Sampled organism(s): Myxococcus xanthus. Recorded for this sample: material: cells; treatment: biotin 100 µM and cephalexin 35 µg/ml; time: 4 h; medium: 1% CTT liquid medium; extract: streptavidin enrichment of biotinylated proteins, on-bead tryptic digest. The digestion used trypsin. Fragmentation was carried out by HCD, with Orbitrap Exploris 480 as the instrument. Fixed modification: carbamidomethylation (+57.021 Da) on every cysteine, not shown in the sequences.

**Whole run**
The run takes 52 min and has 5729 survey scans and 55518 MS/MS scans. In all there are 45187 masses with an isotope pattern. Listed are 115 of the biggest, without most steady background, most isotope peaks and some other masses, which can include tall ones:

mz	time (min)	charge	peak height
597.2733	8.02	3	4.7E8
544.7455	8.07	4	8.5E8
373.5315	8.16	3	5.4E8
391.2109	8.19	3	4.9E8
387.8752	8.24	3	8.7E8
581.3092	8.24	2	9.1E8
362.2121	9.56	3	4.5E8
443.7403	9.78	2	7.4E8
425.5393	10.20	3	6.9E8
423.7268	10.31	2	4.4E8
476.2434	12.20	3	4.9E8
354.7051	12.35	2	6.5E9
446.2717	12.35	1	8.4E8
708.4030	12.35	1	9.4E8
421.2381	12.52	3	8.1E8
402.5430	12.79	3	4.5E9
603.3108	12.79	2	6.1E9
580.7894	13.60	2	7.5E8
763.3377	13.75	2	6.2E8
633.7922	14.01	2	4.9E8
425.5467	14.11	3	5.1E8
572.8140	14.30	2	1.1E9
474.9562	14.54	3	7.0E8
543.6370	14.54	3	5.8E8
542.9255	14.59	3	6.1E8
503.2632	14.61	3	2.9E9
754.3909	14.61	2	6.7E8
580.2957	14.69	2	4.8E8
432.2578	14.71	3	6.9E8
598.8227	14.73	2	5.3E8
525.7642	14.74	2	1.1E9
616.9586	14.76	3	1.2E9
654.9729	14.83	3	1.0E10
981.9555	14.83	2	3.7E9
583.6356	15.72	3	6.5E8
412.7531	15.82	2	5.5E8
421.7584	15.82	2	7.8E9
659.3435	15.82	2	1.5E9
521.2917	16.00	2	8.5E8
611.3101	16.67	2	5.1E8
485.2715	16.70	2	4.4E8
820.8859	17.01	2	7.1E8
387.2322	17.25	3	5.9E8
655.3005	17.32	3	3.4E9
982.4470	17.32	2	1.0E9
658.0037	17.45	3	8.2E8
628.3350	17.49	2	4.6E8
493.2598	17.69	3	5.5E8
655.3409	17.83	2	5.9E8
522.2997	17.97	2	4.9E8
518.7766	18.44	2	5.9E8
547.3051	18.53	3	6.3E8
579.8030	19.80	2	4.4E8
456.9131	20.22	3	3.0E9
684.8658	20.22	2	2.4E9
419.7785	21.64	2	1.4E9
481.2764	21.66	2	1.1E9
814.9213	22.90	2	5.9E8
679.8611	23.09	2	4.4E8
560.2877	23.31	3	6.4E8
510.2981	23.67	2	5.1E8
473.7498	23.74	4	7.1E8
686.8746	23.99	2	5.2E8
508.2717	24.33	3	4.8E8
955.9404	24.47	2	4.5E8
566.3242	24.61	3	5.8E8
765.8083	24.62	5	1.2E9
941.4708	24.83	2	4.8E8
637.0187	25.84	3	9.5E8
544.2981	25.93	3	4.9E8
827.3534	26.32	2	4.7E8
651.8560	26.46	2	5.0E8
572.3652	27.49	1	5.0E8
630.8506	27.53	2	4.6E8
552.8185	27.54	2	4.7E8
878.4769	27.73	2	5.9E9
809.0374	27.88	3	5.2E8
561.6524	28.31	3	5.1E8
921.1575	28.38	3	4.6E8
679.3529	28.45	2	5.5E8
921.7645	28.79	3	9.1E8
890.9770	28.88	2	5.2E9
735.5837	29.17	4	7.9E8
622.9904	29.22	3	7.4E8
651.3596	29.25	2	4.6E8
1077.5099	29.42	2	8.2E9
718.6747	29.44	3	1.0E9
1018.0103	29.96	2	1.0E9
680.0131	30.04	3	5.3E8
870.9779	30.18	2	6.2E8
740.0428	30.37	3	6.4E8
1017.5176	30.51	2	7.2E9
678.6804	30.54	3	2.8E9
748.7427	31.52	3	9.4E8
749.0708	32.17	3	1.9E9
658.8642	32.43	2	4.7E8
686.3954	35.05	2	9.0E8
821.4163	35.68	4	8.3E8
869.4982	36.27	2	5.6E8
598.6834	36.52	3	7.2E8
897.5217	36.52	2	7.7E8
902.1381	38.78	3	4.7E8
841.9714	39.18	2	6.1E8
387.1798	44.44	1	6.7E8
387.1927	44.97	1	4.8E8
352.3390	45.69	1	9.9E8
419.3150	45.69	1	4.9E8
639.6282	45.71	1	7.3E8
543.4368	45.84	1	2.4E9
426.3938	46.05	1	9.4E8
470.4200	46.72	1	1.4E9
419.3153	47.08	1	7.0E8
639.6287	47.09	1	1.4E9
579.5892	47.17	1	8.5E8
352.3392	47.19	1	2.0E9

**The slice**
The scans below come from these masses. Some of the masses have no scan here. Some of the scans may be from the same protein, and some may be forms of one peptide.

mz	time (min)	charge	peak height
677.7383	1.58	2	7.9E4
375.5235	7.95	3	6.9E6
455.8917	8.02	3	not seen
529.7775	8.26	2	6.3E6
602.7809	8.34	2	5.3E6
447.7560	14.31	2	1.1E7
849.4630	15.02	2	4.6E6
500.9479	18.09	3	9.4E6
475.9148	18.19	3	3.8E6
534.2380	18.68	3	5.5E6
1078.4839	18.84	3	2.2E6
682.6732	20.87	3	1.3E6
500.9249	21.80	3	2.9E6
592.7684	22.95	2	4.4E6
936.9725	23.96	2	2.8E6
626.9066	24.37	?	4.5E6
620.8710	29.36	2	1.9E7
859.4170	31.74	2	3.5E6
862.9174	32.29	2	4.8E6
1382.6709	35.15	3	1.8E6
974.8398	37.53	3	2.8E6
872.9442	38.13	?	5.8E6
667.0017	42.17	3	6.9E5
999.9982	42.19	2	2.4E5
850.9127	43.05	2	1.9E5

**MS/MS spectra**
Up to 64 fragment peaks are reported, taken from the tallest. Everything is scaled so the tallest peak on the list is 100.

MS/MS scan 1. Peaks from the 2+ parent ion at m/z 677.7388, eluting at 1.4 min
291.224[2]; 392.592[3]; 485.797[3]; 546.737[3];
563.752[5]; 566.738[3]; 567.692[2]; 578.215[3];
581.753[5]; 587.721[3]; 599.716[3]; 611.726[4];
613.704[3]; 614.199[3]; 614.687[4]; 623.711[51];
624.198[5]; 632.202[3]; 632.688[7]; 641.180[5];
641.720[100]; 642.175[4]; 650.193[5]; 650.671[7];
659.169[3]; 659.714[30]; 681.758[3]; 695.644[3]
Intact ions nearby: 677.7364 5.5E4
Explained peaks: none made
Call: unknown

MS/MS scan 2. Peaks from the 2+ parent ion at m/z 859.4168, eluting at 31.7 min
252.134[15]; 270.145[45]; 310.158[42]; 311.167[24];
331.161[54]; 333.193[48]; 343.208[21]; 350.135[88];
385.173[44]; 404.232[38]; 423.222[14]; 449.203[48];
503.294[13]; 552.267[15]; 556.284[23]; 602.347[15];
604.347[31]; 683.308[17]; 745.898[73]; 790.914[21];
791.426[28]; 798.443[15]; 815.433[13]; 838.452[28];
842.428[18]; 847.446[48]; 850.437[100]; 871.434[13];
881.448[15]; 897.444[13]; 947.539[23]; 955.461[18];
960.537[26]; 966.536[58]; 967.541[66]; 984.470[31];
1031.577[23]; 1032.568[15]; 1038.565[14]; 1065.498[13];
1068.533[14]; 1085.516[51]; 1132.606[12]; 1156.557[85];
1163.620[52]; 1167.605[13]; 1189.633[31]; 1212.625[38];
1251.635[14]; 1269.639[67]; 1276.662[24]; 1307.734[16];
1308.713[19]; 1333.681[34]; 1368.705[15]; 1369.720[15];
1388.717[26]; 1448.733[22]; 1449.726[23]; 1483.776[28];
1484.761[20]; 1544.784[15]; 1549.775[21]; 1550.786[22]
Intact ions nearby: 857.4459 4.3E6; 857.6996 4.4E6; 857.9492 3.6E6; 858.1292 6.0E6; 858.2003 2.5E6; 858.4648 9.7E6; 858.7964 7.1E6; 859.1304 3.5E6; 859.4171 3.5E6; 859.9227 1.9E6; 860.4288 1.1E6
Explained peaks:
350.135: b3
1156.557: y10
1269.639: y11
1085.516: y9
449.203: b4
984.470: y8
683.308: y5
1369.720: y12 13C
552.267: y4
1368.705: y12
423.222: y3
1251.635: y11-H2O
897.444: y7
Call: GYEVIATSTLMEFEK
Estimated confidence: high
Source protein: Response regulator (BHS09_28470, A0A4Y6B8P0)

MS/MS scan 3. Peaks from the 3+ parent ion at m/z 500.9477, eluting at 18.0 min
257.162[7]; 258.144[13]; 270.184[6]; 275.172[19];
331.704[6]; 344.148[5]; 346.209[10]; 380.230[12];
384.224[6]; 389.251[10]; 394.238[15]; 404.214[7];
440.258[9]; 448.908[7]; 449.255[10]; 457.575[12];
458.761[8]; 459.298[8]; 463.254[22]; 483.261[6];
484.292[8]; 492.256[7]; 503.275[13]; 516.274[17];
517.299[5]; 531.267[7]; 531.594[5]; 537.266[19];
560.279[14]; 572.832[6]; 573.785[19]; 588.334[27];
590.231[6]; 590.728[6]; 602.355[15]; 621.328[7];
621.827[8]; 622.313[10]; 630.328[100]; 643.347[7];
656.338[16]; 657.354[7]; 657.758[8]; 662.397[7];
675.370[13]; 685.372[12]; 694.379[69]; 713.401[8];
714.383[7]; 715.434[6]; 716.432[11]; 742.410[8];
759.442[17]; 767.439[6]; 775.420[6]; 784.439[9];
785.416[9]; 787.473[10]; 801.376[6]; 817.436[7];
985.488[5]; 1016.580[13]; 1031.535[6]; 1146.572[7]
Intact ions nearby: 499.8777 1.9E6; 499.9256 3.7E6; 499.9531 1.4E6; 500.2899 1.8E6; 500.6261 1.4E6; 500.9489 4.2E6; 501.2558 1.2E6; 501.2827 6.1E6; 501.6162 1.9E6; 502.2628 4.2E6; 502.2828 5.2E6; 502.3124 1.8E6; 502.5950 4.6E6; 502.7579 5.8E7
Explained peaks:
630.328: y11++
694.379: y12++
588.334: y5
463.254: y12+++
573.785: y10++
275.172: y2
516.274: y9++
394.238: y7++
258.144: y2-NH3
685.372: y12-H2O++
716.432: y6
787.473: y7
346.209: y3
785.416: b7
621.827: y11-H2O++ 13C
458.761: y8++
459.298: y4
257.162: y2-H2O
621.328: y11-H2O++
1146.572: y10
1031.535: y9
344.148: internal LDD
Call: LKLDDEAKELAQK
Estimated confidence: high
Source protein: DEAD/DEAH box helicase (HNV28_11355, A0A7Y4IGP1)

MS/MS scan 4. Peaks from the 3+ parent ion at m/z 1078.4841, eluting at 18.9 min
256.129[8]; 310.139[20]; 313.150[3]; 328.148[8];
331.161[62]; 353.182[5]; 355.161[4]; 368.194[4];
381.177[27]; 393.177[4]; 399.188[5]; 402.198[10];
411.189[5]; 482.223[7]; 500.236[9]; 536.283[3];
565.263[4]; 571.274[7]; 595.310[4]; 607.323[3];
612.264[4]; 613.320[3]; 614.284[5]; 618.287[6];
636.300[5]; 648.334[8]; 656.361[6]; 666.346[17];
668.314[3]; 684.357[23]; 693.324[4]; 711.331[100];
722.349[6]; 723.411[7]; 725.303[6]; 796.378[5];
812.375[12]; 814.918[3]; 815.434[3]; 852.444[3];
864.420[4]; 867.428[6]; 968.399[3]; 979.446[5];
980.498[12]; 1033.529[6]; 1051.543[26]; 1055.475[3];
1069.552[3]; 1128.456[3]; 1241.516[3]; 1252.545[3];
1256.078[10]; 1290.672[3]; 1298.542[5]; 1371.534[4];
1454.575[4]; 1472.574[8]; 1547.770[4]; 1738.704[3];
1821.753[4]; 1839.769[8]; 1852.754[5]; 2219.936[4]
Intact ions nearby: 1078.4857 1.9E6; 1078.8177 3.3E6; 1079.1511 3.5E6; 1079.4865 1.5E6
Explained peaks:
711.331: y8
331.161: y4
381.177: internal PPDA
1051.543: b11
684.357: b7
310.139: internal PPD
666.346: b7-H2O
980.498: b10
812.375: y9
402.198: y5
500.236: internal PETTA
328.148: internal PET
256.129: internal APS
1033.529: b11-H2O
656.361: a7
1298.542: y15
614.284: y7
411.189: internal TPPD
693.324: y8-H2O
565.263: internal PPDAPS
1547.770: b17
595.310: b6-H2O
368.194: internal APAQ
355.161: internal PAAD
1055.475: y12
1241.516: y14
852.444: b9
613.320: b6
313.150: y4-H2O
1290.672: b14
536.283: internal PAQAPA
Call: ALPETTAPAQAPAADAADGSEGGEGGETPPDAPSAG
Estimated confidence: fairly high
Source protein: DEAD/DEAH box helicase (HNV28_11355, A0A7Y4IGP1)

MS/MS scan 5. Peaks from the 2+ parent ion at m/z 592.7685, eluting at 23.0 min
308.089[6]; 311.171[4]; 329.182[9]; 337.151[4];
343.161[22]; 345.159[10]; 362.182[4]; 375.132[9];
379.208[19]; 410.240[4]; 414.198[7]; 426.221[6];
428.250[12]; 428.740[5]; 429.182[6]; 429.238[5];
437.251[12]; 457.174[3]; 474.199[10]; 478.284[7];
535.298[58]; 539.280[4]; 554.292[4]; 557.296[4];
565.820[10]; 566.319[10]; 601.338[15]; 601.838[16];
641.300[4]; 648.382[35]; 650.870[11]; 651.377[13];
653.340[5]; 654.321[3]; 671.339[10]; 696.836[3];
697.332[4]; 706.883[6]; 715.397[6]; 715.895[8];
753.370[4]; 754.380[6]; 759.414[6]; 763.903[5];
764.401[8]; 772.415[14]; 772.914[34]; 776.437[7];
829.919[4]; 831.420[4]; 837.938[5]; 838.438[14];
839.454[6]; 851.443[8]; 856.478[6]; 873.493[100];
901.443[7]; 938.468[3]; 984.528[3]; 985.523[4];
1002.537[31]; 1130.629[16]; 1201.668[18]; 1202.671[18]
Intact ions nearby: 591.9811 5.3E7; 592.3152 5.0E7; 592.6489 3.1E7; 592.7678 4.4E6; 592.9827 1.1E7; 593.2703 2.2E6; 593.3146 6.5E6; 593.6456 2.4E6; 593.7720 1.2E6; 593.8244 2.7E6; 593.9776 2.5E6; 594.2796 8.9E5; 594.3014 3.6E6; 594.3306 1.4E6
Explained peaks:
851.443: y7
754.380: y6
426.221: y7++
641.300: y5
938.468: y8
Call: DMSPLYEMAK
Estimated confidence: fairly high
Source protein: Cysteine desulfurase IscS (iscS, A0AAE6G317)
Looks chimeric with: VMNEVAKEPQLGVFGR (3+), giving b3 345.159, y3 379.208, y5 535.298, y6 648.382, y8 873.493, b8 901.443, y9 1002.537, y10 1130.629, y11 1201.668

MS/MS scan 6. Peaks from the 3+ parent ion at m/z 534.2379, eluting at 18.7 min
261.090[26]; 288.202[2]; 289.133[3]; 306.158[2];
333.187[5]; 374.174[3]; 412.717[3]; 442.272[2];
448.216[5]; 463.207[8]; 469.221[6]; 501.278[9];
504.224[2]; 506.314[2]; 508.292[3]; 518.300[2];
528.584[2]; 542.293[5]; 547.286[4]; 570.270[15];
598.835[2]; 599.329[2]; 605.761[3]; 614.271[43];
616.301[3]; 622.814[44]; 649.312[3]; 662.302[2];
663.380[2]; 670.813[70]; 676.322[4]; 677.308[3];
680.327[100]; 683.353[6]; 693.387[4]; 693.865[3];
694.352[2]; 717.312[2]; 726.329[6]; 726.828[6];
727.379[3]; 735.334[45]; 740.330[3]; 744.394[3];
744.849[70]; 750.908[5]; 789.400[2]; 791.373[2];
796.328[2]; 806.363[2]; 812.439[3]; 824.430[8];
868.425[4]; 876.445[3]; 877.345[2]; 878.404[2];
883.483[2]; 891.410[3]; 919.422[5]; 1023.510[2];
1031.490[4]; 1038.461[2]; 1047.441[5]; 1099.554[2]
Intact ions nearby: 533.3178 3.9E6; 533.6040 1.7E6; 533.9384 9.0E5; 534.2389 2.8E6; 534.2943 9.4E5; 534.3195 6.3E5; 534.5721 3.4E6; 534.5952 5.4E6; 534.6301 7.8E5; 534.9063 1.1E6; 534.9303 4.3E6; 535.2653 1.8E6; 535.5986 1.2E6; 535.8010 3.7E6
Explained peaks:
670.813: y10++
735.334: y11++
614.271: y9++
261.090: b2
463.207: y3
726.828: y11-H2O++ 13C
726.329: y11-H2O++
1047.441: y8-NH3
374.174: b3
605.761: y9-NH3++
877.345: y6-NH3
662.302: y10-NH3++
717.312: y5-NH3
504.224: y7++
Call: MELYGLCRDCQR
Estimated confidence: fairly high
Source protein: Ferric uptake regulation protein (BHS09_18260, A0AAE6G8C7)
Looks chimeric with: LEDGRYGQLTYMR (3+), giving y2 306.158, y3 469.221, y4 570.270, y5 683.353, b7 791.373, b8 919.422, y8 1031.490

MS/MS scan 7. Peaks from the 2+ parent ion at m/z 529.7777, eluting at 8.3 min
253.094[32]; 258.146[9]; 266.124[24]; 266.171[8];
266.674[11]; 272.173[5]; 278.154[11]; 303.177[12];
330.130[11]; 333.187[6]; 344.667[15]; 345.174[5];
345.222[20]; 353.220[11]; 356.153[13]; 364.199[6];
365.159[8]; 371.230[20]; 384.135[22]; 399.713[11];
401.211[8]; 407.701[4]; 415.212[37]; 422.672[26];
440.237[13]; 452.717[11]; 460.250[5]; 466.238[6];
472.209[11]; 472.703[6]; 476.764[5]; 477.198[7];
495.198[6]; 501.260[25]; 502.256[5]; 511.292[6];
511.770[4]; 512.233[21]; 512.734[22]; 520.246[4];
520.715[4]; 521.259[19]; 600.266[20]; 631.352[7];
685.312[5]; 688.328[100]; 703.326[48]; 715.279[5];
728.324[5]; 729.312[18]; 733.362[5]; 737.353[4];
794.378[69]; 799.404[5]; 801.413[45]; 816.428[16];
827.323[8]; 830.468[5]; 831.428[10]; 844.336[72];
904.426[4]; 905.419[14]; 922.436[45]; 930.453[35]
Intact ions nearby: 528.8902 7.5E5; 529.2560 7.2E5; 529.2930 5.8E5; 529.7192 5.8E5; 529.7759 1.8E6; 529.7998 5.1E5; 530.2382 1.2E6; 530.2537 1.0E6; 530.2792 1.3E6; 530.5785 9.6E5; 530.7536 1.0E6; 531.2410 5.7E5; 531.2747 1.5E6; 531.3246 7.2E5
Explained peaks:
688.328: y6
801.413: y7
930.453: y8
371.230: b3
344.667: y6++
353.220: b3-H2O
258.146: b2
401.211: y7++
333.187: y3
Call: KELPEESAR
Estimated confidence: high
Source protein: Cysteine desulfurase IscS (iscS, A0AAE6G317)

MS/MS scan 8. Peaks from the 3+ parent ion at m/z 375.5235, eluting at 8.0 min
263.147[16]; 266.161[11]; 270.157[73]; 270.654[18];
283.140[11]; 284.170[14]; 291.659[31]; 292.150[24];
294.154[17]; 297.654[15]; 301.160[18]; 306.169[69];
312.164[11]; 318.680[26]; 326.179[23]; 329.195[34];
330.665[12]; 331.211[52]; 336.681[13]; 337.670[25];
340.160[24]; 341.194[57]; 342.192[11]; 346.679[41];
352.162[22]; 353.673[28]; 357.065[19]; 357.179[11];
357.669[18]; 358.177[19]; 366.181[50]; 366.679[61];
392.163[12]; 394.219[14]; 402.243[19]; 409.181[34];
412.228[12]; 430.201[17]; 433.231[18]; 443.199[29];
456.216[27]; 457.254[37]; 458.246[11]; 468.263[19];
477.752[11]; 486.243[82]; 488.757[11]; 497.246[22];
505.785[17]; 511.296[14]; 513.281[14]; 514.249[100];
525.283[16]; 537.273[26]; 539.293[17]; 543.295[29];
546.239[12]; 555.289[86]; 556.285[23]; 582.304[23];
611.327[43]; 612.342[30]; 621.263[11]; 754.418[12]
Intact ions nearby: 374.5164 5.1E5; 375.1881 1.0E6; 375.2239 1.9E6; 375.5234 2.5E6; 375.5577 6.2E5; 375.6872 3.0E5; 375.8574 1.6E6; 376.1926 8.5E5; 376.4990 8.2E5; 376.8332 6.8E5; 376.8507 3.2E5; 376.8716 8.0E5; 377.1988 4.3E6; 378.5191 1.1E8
Explained peaks:
306.169: y6++
611.327: y6
457.254: y4
329.195: y3
443.199: b5
456.216: y10++
497.246: y5-NH3
301.160: a3
297.654: y6-NH3++
312.164: y3-NH3
Call: GRDGGAPGQGPR
Estimated confidence: fairly high
Source protein: DEAD/DEAH box helicase (HNV28_11355, A0A7Y4IGP1)

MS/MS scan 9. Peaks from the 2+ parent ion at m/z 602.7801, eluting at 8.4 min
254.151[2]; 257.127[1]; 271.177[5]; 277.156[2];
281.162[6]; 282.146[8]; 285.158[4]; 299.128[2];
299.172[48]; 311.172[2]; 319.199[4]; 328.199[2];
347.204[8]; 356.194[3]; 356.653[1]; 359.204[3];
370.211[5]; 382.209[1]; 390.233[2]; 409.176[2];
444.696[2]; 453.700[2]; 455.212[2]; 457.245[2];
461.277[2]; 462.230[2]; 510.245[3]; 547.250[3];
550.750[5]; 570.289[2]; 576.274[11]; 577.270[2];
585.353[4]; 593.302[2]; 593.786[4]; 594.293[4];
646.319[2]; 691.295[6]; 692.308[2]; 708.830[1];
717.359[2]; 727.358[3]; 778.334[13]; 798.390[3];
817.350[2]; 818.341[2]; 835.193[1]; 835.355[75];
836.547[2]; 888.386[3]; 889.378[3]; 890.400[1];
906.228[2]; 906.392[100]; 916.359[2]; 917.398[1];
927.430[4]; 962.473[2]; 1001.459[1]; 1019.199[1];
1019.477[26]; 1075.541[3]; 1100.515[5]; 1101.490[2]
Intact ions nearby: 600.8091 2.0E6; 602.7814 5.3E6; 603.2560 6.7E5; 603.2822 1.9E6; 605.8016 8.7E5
Explained peaks:
906.392: y9
835.355: y8
299.172: b3
1019.477: y10
778.334: y7
576.274: y5
282.146: b3-NH3
347.204: y3
281.162: b3-H2O
691.295: y6
271.177: a3
370.211: b4
888.386: y9-H2O
510.245: y10++
817.350: y8-H2O
409.176: y8-H2O++
453.700: y9++
462.230: y4
444.696: y9-H2O++
1001.459: y10-H2O
Call: NALAGSDNDTAR
Estimated confidence: high
Source protein: DEAD/DEAH box helicase (HNV28_11355, A0A7Y4IGP1)

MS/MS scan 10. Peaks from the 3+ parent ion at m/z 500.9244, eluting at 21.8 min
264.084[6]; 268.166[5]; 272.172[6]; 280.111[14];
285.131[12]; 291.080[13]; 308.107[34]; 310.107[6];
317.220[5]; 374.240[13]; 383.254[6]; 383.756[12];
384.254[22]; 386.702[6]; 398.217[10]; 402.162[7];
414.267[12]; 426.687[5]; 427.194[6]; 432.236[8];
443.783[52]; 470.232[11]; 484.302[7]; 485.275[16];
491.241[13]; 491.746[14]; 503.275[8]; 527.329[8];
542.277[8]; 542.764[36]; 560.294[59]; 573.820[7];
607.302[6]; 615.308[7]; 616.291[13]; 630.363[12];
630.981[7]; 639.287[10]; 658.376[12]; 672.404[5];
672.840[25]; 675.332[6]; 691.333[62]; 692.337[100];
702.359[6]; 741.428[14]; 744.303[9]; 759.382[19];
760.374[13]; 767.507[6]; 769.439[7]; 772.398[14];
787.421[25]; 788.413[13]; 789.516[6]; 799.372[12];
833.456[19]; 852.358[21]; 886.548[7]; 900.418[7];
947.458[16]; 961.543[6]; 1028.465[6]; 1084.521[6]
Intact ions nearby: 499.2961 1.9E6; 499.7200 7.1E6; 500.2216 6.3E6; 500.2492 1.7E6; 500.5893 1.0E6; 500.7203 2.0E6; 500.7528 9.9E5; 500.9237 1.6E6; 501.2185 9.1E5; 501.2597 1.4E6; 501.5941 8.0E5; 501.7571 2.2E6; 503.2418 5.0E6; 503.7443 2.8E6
Explained peaks:
542.764: y10++
672.840: y12++
787.421: y8
485.275: y5-NH3
947.458: y9
491.746: b9-H2O++ 13C
374.240: y4
616.291: y11++
491.241: b9-H2O++
900.418: b8
607.302: y11-H2O++
1084.521: y10
317.220: y3
672.404: y7
Call: GVLFHCDAVQGIGK
Estimated confidence: high
Source protein: Cysteine desulfurase IscS (iscS, A0AAE6G317)
Looks chimeric with: FCMGAAWR (2+), giving b2 308.107, y3 432.236, y4 503.275, y5 560.294, y6 691.333

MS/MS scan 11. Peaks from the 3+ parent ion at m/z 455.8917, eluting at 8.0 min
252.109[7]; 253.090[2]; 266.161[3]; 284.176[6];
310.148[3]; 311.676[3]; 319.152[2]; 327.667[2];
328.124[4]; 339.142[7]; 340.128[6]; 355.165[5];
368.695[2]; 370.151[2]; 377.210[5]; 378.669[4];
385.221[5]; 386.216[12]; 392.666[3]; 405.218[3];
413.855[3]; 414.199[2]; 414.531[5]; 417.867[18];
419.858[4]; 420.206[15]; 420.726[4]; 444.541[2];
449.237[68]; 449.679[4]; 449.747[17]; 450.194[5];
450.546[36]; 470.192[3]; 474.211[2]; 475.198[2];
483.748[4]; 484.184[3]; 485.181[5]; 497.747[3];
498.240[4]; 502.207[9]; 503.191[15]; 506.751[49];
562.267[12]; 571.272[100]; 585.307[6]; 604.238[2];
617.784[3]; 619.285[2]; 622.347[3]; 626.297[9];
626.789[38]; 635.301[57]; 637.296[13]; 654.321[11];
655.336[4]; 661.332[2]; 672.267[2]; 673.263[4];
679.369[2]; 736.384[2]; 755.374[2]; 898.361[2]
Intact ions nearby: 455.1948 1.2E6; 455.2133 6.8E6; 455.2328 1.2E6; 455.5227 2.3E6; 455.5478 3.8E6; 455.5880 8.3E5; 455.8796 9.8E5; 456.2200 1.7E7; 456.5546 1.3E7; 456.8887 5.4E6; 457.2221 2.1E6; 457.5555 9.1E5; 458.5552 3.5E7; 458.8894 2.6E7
Explained peaks:
449.237: y10++
562.267: y12-NH3++
386.216: y4
626.297: y13-NH3++
377.210: y8++
355.165: b3
420.726: y9++
497.747: y11-NH3++
622.347: y6-NH3
311.676: y6-NH3++
736.384: y8-NH3
368.695: y8-NH3++
679.369: y7-NH3
Call: PQENGSGGPRPGGR
Estimated confidence: fairly high
Source protein: DEAD/DEAH box helicase (HNV28_11355, A0A7Y4IGP1)

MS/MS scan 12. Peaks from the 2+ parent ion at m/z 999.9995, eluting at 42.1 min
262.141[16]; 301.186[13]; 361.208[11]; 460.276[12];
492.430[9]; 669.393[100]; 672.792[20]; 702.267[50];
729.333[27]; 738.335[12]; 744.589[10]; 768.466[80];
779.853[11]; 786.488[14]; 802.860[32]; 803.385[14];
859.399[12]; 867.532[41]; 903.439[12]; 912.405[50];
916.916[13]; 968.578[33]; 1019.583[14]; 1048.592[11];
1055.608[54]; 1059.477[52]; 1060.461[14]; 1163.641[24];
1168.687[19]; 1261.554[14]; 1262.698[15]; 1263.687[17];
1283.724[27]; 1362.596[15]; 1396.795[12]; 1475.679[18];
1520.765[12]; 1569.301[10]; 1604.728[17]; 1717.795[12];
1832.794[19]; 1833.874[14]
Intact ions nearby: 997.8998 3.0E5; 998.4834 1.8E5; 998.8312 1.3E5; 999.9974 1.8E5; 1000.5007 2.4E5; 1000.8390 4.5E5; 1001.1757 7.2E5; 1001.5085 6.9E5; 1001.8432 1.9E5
Explained peaks:
669.393: y6-H2O
768.466: y7-H2O
867.532: y8-H2O
1163.641: y10
262.141: y2
1262.698: y11
460.276: y4
1520.765: y13
361.208: y3
1048.592: y9
Call: FTTEEEVDYVVNLVVDK
Estimated confidence: fairly high
Source protein: Cysteine desulfurase IscS (iscS, A0AAE6G317)
Looks chimeric with: RDDAEDPIFSDTLELDLSTVVPSLAGPK (3+), giving y3 301.186, b6 702.267, b8 912.405, y10 968.578, y11 1055.608, b9 1059.477, y12 1168.687, y13 1283.724, y14 1396.795, b15 1717.795

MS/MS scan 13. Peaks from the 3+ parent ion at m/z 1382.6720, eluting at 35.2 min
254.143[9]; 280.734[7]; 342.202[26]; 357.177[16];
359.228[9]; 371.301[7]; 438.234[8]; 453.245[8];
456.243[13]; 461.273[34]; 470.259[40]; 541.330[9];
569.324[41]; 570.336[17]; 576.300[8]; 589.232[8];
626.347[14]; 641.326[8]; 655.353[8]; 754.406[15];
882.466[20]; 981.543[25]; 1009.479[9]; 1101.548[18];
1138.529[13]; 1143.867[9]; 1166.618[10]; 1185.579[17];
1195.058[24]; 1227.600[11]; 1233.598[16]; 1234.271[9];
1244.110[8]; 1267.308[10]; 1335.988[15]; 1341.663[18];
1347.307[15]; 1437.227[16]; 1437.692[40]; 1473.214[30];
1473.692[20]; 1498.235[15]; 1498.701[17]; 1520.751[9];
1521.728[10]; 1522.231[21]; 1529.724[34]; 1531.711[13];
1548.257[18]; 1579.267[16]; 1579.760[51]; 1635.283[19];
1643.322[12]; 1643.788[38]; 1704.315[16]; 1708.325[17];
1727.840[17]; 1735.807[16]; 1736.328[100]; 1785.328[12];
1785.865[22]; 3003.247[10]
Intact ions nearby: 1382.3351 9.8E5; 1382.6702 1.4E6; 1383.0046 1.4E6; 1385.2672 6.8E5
Explained peaks: none made
Call: not identified

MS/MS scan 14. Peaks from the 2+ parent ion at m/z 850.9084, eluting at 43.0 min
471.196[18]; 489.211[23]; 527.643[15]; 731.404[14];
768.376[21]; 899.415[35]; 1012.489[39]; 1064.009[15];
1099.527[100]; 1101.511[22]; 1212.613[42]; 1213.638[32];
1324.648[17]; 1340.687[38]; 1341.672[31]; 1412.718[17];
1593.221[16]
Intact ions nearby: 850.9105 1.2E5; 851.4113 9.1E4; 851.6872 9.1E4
Explained peaks:
1099.527: y9
1212.613: y10
1012.489: y8
1340.687: y12
899.415: y7
489.211: b6
768.376: y6
471.196: b6-H2O
Call: SAMAGALSLMDLMSFR
Estimated confidence: fairly high
Source protein: Cell division protein FtsX (BHS09_11655, A0AAE6KRV9)

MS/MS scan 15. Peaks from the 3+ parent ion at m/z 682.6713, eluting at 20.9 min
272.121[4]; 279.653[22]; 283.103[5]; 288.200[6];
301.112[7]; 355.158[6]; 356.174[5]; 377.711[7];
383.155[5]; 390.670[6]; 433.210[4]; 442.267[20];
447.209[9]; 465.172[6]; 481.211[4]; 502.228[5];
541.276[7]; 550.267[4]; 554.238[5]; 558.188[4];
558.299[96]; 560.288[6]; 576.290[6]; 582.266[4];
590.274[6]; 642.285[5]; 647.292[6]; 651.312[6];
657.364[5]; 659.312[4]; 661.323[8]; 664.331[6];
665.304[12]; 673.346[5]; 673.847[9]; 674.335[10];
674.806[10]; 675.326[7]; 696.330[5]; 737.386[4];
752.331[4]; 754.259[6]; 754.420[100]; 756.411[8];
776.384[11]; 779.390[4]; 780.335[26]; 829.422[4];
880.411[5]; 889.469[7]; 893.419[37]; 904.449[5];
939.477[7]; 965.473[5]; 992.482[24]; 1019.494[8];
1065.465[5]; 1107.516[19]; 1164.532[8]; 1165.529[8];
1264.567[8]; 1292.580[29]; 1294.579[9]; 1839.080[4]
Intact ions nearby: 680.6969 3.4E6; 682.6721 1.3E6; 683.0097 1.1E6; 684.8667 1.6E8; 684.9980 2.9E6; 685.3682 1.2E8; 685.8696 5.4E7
Explained peaks:
754.420: y7
558.299: y5
893.419: b7
1292.580: b11
780.335: b6
992.482: b8
279.653: y5++
1107.516: b9
447.209: b7++
1165.529: b10 13C
1164.532: b10
541.276: y5-NH3
377.711: y7++
301.112: internal DGQ
390.670: b6++
657.364: y6
737.386: y7-NH3
Call: TFDRMEIVDGQPVPTGQR
Estimated confidence: fairly high
Source protein: Cell division protein FtsX (BHS09_11655, A0AAE6KRV9)

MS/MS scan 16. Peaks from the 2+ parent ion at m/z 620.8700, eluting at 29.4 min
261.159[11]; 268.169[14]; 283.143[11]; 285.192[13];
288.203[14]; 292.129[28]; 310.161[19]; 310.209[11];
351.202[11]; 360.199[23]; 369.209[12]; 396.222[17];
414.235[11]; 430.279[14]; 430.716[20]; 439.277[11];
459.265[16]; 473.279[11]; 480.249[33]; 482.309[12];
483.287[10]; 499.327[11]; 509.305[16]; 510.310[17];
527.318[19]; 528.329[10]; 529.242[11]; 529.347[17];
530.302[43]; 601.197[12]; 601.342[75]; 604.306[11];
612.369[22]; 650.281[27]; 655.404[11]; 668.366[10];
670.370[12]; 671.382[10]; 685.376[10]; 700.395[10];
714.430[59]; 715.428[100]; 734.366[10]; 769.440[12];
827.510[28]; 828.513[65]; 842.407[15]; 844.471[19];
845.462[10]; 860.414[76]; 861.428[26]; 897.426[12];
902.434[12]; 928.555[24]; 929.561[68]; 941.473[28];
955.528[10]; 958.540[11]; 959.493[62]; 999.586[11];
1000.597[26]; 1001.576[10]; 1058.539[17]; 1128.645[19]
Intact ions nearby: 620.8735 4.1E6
Explained peaks:
601.342: y6
714.430: y7
530.302: y5
827.510: y8
928.555: y9
360.199: y3
527.318: b6
396.222: b5-H2O
459.265: y4
509.305: b6-H2O
414.235: b5
499.327: a6
999.586: y10
Call: LGAATLLAAVGQR
Estimated confidence: high
Source protein: DEAD/DEAH box helicase (HNV28_11355, A0A7Y4IGP1)

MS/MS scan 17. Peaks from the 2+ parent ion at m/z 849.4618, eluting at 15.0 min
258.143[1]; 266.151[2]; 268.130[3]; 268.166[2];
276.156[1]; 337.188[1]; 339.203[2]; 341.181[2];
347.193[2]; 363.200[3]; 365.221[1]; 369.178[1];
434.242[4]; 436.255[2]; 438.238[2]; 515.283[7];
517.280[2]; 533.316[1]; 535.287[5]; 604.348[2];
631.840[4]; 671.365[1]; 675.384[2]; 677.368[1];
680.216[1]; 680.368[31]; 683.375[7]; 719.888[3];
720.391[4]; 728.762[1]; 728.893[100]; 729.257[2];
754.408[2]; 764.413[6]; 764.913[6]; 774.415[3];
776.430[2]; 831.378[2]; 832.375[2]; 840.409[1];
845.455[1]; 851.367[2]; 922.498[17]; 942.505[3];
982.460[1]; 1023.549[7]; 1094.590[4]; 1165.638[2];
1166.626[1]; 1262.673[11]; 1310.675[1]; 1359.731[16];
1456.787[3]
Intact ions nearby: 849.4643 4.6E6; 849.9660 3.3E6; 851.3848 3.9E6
Explained peaks: none made
Call: unassigned

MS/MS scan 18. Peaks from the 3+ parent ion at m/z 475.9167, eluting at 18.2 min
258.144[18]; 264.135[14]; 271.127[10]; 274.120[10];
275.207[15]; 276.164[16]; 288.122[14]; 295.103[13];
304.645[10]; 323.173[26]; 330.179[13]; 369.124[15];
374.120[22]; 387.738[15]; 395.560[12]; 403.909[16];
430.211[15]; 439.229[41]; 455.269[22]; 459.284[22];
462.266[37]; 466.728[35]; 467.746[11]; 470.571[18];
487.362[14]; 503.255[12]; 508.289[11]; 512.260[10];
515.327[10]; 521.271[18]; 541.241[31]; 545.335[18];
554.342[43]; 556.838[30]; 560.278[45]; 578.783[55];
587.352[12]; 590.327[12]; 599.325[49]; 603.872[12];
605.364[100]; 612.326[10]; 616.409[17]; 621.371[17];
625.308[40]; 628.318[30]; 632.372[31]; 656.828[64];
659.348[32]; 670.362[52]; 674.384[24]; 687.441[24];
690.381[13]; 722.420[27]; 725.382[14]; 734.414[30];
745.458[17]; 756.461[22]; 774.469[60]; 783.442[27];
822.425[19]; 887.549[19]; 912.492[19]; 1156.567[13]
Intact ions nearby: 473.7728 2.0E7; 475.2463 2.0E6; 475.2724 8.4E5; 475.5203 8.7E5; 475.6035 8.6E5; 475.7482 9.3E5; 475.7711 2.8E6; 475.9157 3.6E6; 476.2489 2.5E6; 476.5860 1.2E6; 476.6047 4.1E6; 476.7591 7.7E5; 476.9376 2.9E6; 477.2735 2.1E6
Explained peaks:
656.828: y12++
578.783: y10++
670.362: y6
599.325: y5
462.266: y4
628.318: y11++
783.442: y7
374.120: internal DEE
912.492: y8
521.271: y9++
1156.567: y10
512.260: y9-H2O++
Call: LGVDEELAHSSIR
Estimated confidence: high
Source protein: Cysteine desulfurase IscS (iscS, A0AAE6G317)

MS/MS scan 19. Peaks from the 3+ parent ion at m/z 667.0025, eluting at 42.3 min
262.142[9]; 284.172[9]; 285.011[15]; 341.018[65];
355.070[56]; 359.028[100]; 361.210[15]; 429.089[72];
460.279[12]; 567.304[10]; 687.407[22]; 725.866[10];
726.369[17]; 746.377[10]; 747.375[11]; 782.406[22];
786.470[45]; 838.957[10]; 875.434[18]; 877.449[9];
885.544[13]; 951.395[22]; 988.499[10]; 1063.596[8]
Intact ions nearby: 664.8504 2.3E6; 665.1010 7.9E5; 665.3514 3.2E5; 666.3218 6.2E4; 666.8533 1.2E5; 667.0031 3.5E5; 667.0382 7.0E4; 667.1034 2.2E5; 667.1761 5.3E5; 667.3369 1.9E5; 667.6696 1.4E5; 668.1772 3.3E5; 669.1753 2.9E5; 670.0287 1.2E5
Same neutral mass as scan 12, at another charge and at about the same time. The peaks in common include that scan's y2, y3 and y4.
Explained peaks:
786.470: y7
951.395: b8
687.407: y6
361.210: y3
885.544: y8
460.279: y4
262.142: y2
Call: FTTEEEVDYVVNLVVDK
Estimated confidence: fairly high
Source protein: Cysteine desulfurase IscS (iscS, A0AAE6G317)

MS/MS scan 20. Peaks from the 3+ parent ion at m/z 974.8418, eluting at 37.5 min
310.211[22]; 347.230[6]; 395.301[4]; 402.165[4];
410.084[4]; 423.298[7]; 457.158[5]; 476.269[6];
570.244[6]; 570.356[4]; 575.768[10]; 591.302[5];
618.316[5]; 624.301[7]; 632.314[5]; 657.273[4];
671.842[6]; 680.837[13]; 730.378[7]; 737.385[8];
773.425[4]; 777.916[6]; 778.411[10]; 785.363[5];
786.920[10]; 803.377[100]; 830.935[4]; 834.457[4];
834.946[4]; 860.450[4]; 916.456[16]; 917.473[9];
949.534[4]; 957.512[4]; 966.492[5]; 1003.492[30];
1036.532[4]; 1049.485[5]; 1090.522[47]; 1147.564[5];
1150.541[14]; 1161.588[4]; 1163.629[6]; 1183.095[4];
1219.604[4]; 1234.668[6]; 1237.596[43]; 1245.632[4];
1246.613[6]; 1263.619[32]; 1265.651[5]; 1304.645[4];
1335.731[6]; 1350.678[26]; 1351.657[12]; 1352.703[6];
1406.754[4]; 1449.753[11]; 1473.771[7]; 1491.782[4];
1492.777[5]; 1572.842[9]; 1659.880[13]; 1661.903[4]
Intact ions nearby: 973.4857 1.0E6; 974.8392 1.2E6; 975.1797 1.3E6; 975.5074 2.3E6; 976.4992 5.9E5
Explained peaks:
803.377: y7
1090.522: y10
1237.596: y11
1263.619: b11
1003.492: y9
1350.678: y12
310.211: internal PIV
916.456: y8
1150.541: b10
1659.880: y15
680.837: b12++
1449.753: y13
575.768: b10++
786.920: b14++
778.411: b14-NH3++
1572.842: b14
737.385: b13++
1473.771: b13
423.298: internal IPIV
476.269: y4
1246.613: b11-NH3
777.916: b14-H2O++
570.244: internal PDDEL
671.842: b12-H2O++
347.230: y3
632.314: b11++
591.302: y5
457.158: internal PDDE
785.363: y7-H2O
402.165: internal GTQD
1219.604: y11-H2O
834.457: b15-H2O++
834.946: b15-NH3++
1245.632: b11-H2O
657.273: internal PDDELS
Call: TLKNEYGTQDIPIVLFSSLPDDELSK
Estimated confidence: high
Source protein: Response regulator (BHS09_28470, A0A4Y6B8P0)
Looks chimeric with: GEDLEATADVAEVVSFAVK (2+), giving y9 949.534, y11 1163.629, y12 1234.668, y14 1406.754

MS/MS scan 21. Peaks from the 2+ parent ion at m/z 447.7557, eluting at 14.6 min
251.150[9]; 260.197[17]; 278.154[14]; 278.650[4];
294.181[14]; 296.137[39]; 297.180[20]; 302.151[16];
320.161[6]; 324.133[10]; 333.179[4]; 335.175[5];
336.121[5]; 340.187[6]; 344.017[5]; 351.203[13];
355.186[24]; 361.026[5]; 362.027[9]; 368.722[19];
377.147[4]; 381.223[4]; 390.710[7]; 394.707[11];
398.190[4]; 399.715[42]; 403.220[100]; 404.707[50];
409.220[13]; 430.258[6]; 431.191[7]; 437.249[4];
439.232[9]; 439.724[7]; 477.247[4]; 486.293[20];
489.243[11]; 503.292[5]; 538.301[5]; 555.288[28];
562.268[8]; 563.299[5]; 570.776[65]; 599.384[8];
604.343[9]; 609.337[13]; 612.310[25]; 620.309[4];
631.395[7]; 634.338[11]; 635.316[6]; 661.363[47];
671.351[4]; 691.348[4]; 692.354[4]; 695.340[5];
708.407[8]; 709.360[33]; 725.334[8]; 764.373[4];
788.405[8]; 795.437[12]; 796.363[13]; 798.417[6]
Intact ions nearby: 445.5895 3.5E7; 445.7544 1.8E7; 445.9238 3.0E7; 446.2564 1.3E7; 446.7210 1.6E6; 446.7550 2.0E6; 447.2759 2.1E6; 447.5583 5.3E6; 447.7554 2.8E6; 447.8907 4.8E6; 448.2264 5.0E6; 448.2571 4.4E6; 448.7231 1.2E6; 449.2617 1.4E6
Explained peaks:
609.337: y5
795.437: y7
708.407: y6
538.301: y4
437.249: y3
Call: VSVATVYR
Estimated confidence: fairly high
Source protein: Ferric uptake regulation protein (BHS09_18260, A0AAE6G8C7)

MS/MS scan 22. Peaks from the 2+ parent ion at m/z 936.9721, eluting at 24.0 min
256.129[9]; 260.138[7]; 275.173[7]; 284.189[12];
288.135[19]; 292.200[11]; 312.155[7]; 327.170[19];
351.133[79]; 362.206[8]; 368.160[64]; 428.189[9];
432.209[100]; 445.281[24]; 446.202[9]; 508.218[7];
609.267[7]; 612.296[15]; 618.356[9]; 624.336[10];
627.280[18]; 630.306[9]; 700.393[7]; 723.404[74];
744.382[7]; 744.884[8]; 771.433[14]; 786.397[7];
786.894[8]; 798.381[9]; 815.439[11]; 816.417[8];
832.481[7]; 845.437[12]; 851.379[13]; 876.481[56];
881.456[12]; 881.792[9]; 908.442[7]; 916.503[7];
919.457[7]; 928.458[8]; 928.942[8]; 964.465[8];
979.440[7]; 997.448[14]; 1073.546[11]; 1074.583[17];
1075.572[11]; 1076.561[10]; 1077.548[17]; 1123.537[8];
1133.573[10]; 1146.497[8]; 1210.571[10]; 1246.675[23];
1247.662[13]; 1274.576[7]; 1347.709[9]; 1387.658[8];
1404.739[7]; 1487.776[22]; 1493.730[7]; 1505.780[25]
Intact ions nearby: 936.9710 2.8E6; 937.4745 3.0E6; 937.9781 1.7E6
Explained peaks: none made
Call: no reliable match

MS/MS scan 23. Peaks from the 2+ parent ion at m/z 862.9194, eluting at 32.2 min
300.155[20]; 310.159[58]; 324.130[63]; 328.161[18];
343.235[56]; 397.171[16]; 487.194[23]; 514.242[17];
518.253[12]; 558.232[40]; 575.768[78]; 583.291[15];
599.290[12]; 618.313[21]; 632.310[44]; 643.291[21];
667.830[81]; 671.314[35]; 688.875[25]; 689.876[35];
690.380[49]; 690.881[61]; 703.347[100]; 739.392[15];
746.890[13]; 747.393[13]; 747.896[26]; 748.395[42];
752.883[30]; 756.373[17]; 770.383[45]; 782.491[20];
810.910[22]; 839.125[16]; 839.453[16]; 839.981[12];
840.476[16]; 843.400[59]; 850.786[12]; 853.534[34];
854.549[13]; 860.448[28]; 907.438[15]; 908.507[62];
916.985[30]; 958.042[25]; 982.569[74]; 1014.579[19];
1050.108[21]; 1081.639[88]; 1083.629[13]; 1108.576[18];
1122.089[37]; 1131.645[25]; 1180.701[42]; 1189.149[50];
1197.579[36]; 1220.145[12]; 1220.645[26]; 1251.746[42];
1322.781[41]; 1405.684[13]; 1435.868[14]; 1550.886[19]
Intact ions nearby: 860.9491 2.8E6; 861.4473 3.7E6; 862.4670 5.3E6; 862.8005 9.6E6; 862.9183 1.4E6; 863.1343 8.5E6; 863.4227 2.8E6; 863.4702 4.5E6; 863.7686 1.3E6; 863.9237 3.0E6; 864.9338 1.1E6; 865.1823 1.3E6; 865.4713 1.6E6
Explained peaks:
843.400: y7
1197.579: y8
643.291: y5
300.155: b3
328.161: y3
514.242: y4
756.373: y6
397.171: b4-H2O
599.290: y8++
Call: EGIDLK[Biotin]SIEWTAH
Estimated confidence: low
Source protein: Cysteine desulfurase IscS (iscS, A0AAE6G317), if the peptide is right

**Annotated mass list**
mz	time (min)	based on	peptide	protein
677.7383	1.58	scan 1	unlabelled	-
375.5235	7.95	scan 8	GRDGGAPGQGPR	DEAD/DEAH box helicase (A0A7Y4IGP1)
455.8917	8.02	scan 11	PQENGSGGPRPGGR	DEAD/DEAH box helicase (A0A7Y4IGP1)
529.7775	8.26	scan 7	KELPEESAR	iscS
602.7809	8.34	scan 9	NALAGSDNDTAR	DEAD/DEAH box helicase (A0A7Y4IGP1)
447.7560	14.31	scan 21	VSVATVYR	Ferric uptake regulation protein (A0AAE6G8C7)
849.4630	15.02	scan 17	unlabelled	-
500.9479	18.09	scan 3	LKLDDEAKELAQK	DEAD/DEAH box helicase (A0A7Y4IGP1)
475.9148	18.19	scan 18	LGVDEELAHSSIR	iscS
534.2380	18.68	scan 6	MELYGLCRDCQR	Ferric uptake regulation protein (A0AAE6G8C7)
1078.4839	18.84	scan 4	ALPETTAPAQAPAADAADGSEGGEGGETPPDAPSAG	DEAD/DEAH box helicase (A0A7Y4IGP1)
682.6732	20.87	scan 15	TFDRMEIVDGQPVPTGQR	Cell division protein FtsX (A0AAE6KRV9)
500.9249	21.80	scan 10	GVLFHCDAVQGIGK	iscS
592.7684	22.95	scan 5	DMSPLYEMAK	iscS
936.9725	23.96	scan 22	unlabelled	-
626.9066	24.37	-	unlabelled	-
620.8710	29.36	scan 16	LGAATLLAAVGQR	DEAD/DEAH box helicase (A0A7Y4IGP1)
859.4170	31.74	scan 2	GYEVIATSTLMEFEK	Response regulator (A0A4Y6B8P0)
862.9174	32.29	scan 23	EGIDLK[Biotin]SIEWTAH (only a guess)	iscS, if the peptide is right
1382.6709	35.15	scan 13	unlabelled	-
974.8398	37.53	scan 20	TLKNEYGTQDIPIVLFSSLPDDELSK	Response regulator (A0A4Y6B8P0)
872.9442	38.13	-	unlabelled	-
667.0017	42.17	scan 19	FTTEEEVDYVVNLVVDK	iscS
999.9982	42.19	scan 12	FTTEEEVDYVVNLVVDK	iscS
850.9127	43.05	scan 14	SAMAGALSLMDLMSFR	Cell division protein FtsX (A0AAE6KRV9)

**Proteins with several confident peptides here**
- Scans 2 and 20: 2 peptides of Response regulator (BHS09_28470, A0A4Y6B8P0). These scans cover residues 28-42 and 69-94 of its 127 residues.
- Scans 3, 4, 8, 9, 11 and 16: 6 peptides of DEAD/DEAH box helicase (HNV28_11355, A0A7Y4IGP1). These scans cover residues 2-27, 353-364, 458-470, 492-504 and 588-623 of its 623 residues.
- Scans 5, 7, 10, 12, 18 and 19: 5 peptides of Cysteine desulfurase IscS (iscS, A0AAE6G317). These scans cover residues 223-236, 310-318, 392-404, 410-426 and 432-441 of its 454 residues. Scan 23 may belong here too.
- Scans 6 and 21: 2 peptides of Ferric uptake regulation protein (BHS09_18260, A0AAE6G8C7). These scans cover residues 42-49 and 120-131 of its 139 residues.
- Scans 14 and 15: 2 peptides of Cell division protein FtsX (BHS09_11655, A0AAE6KRV9). These scans cover residues 239-256 and 409-424 of its 702 residues.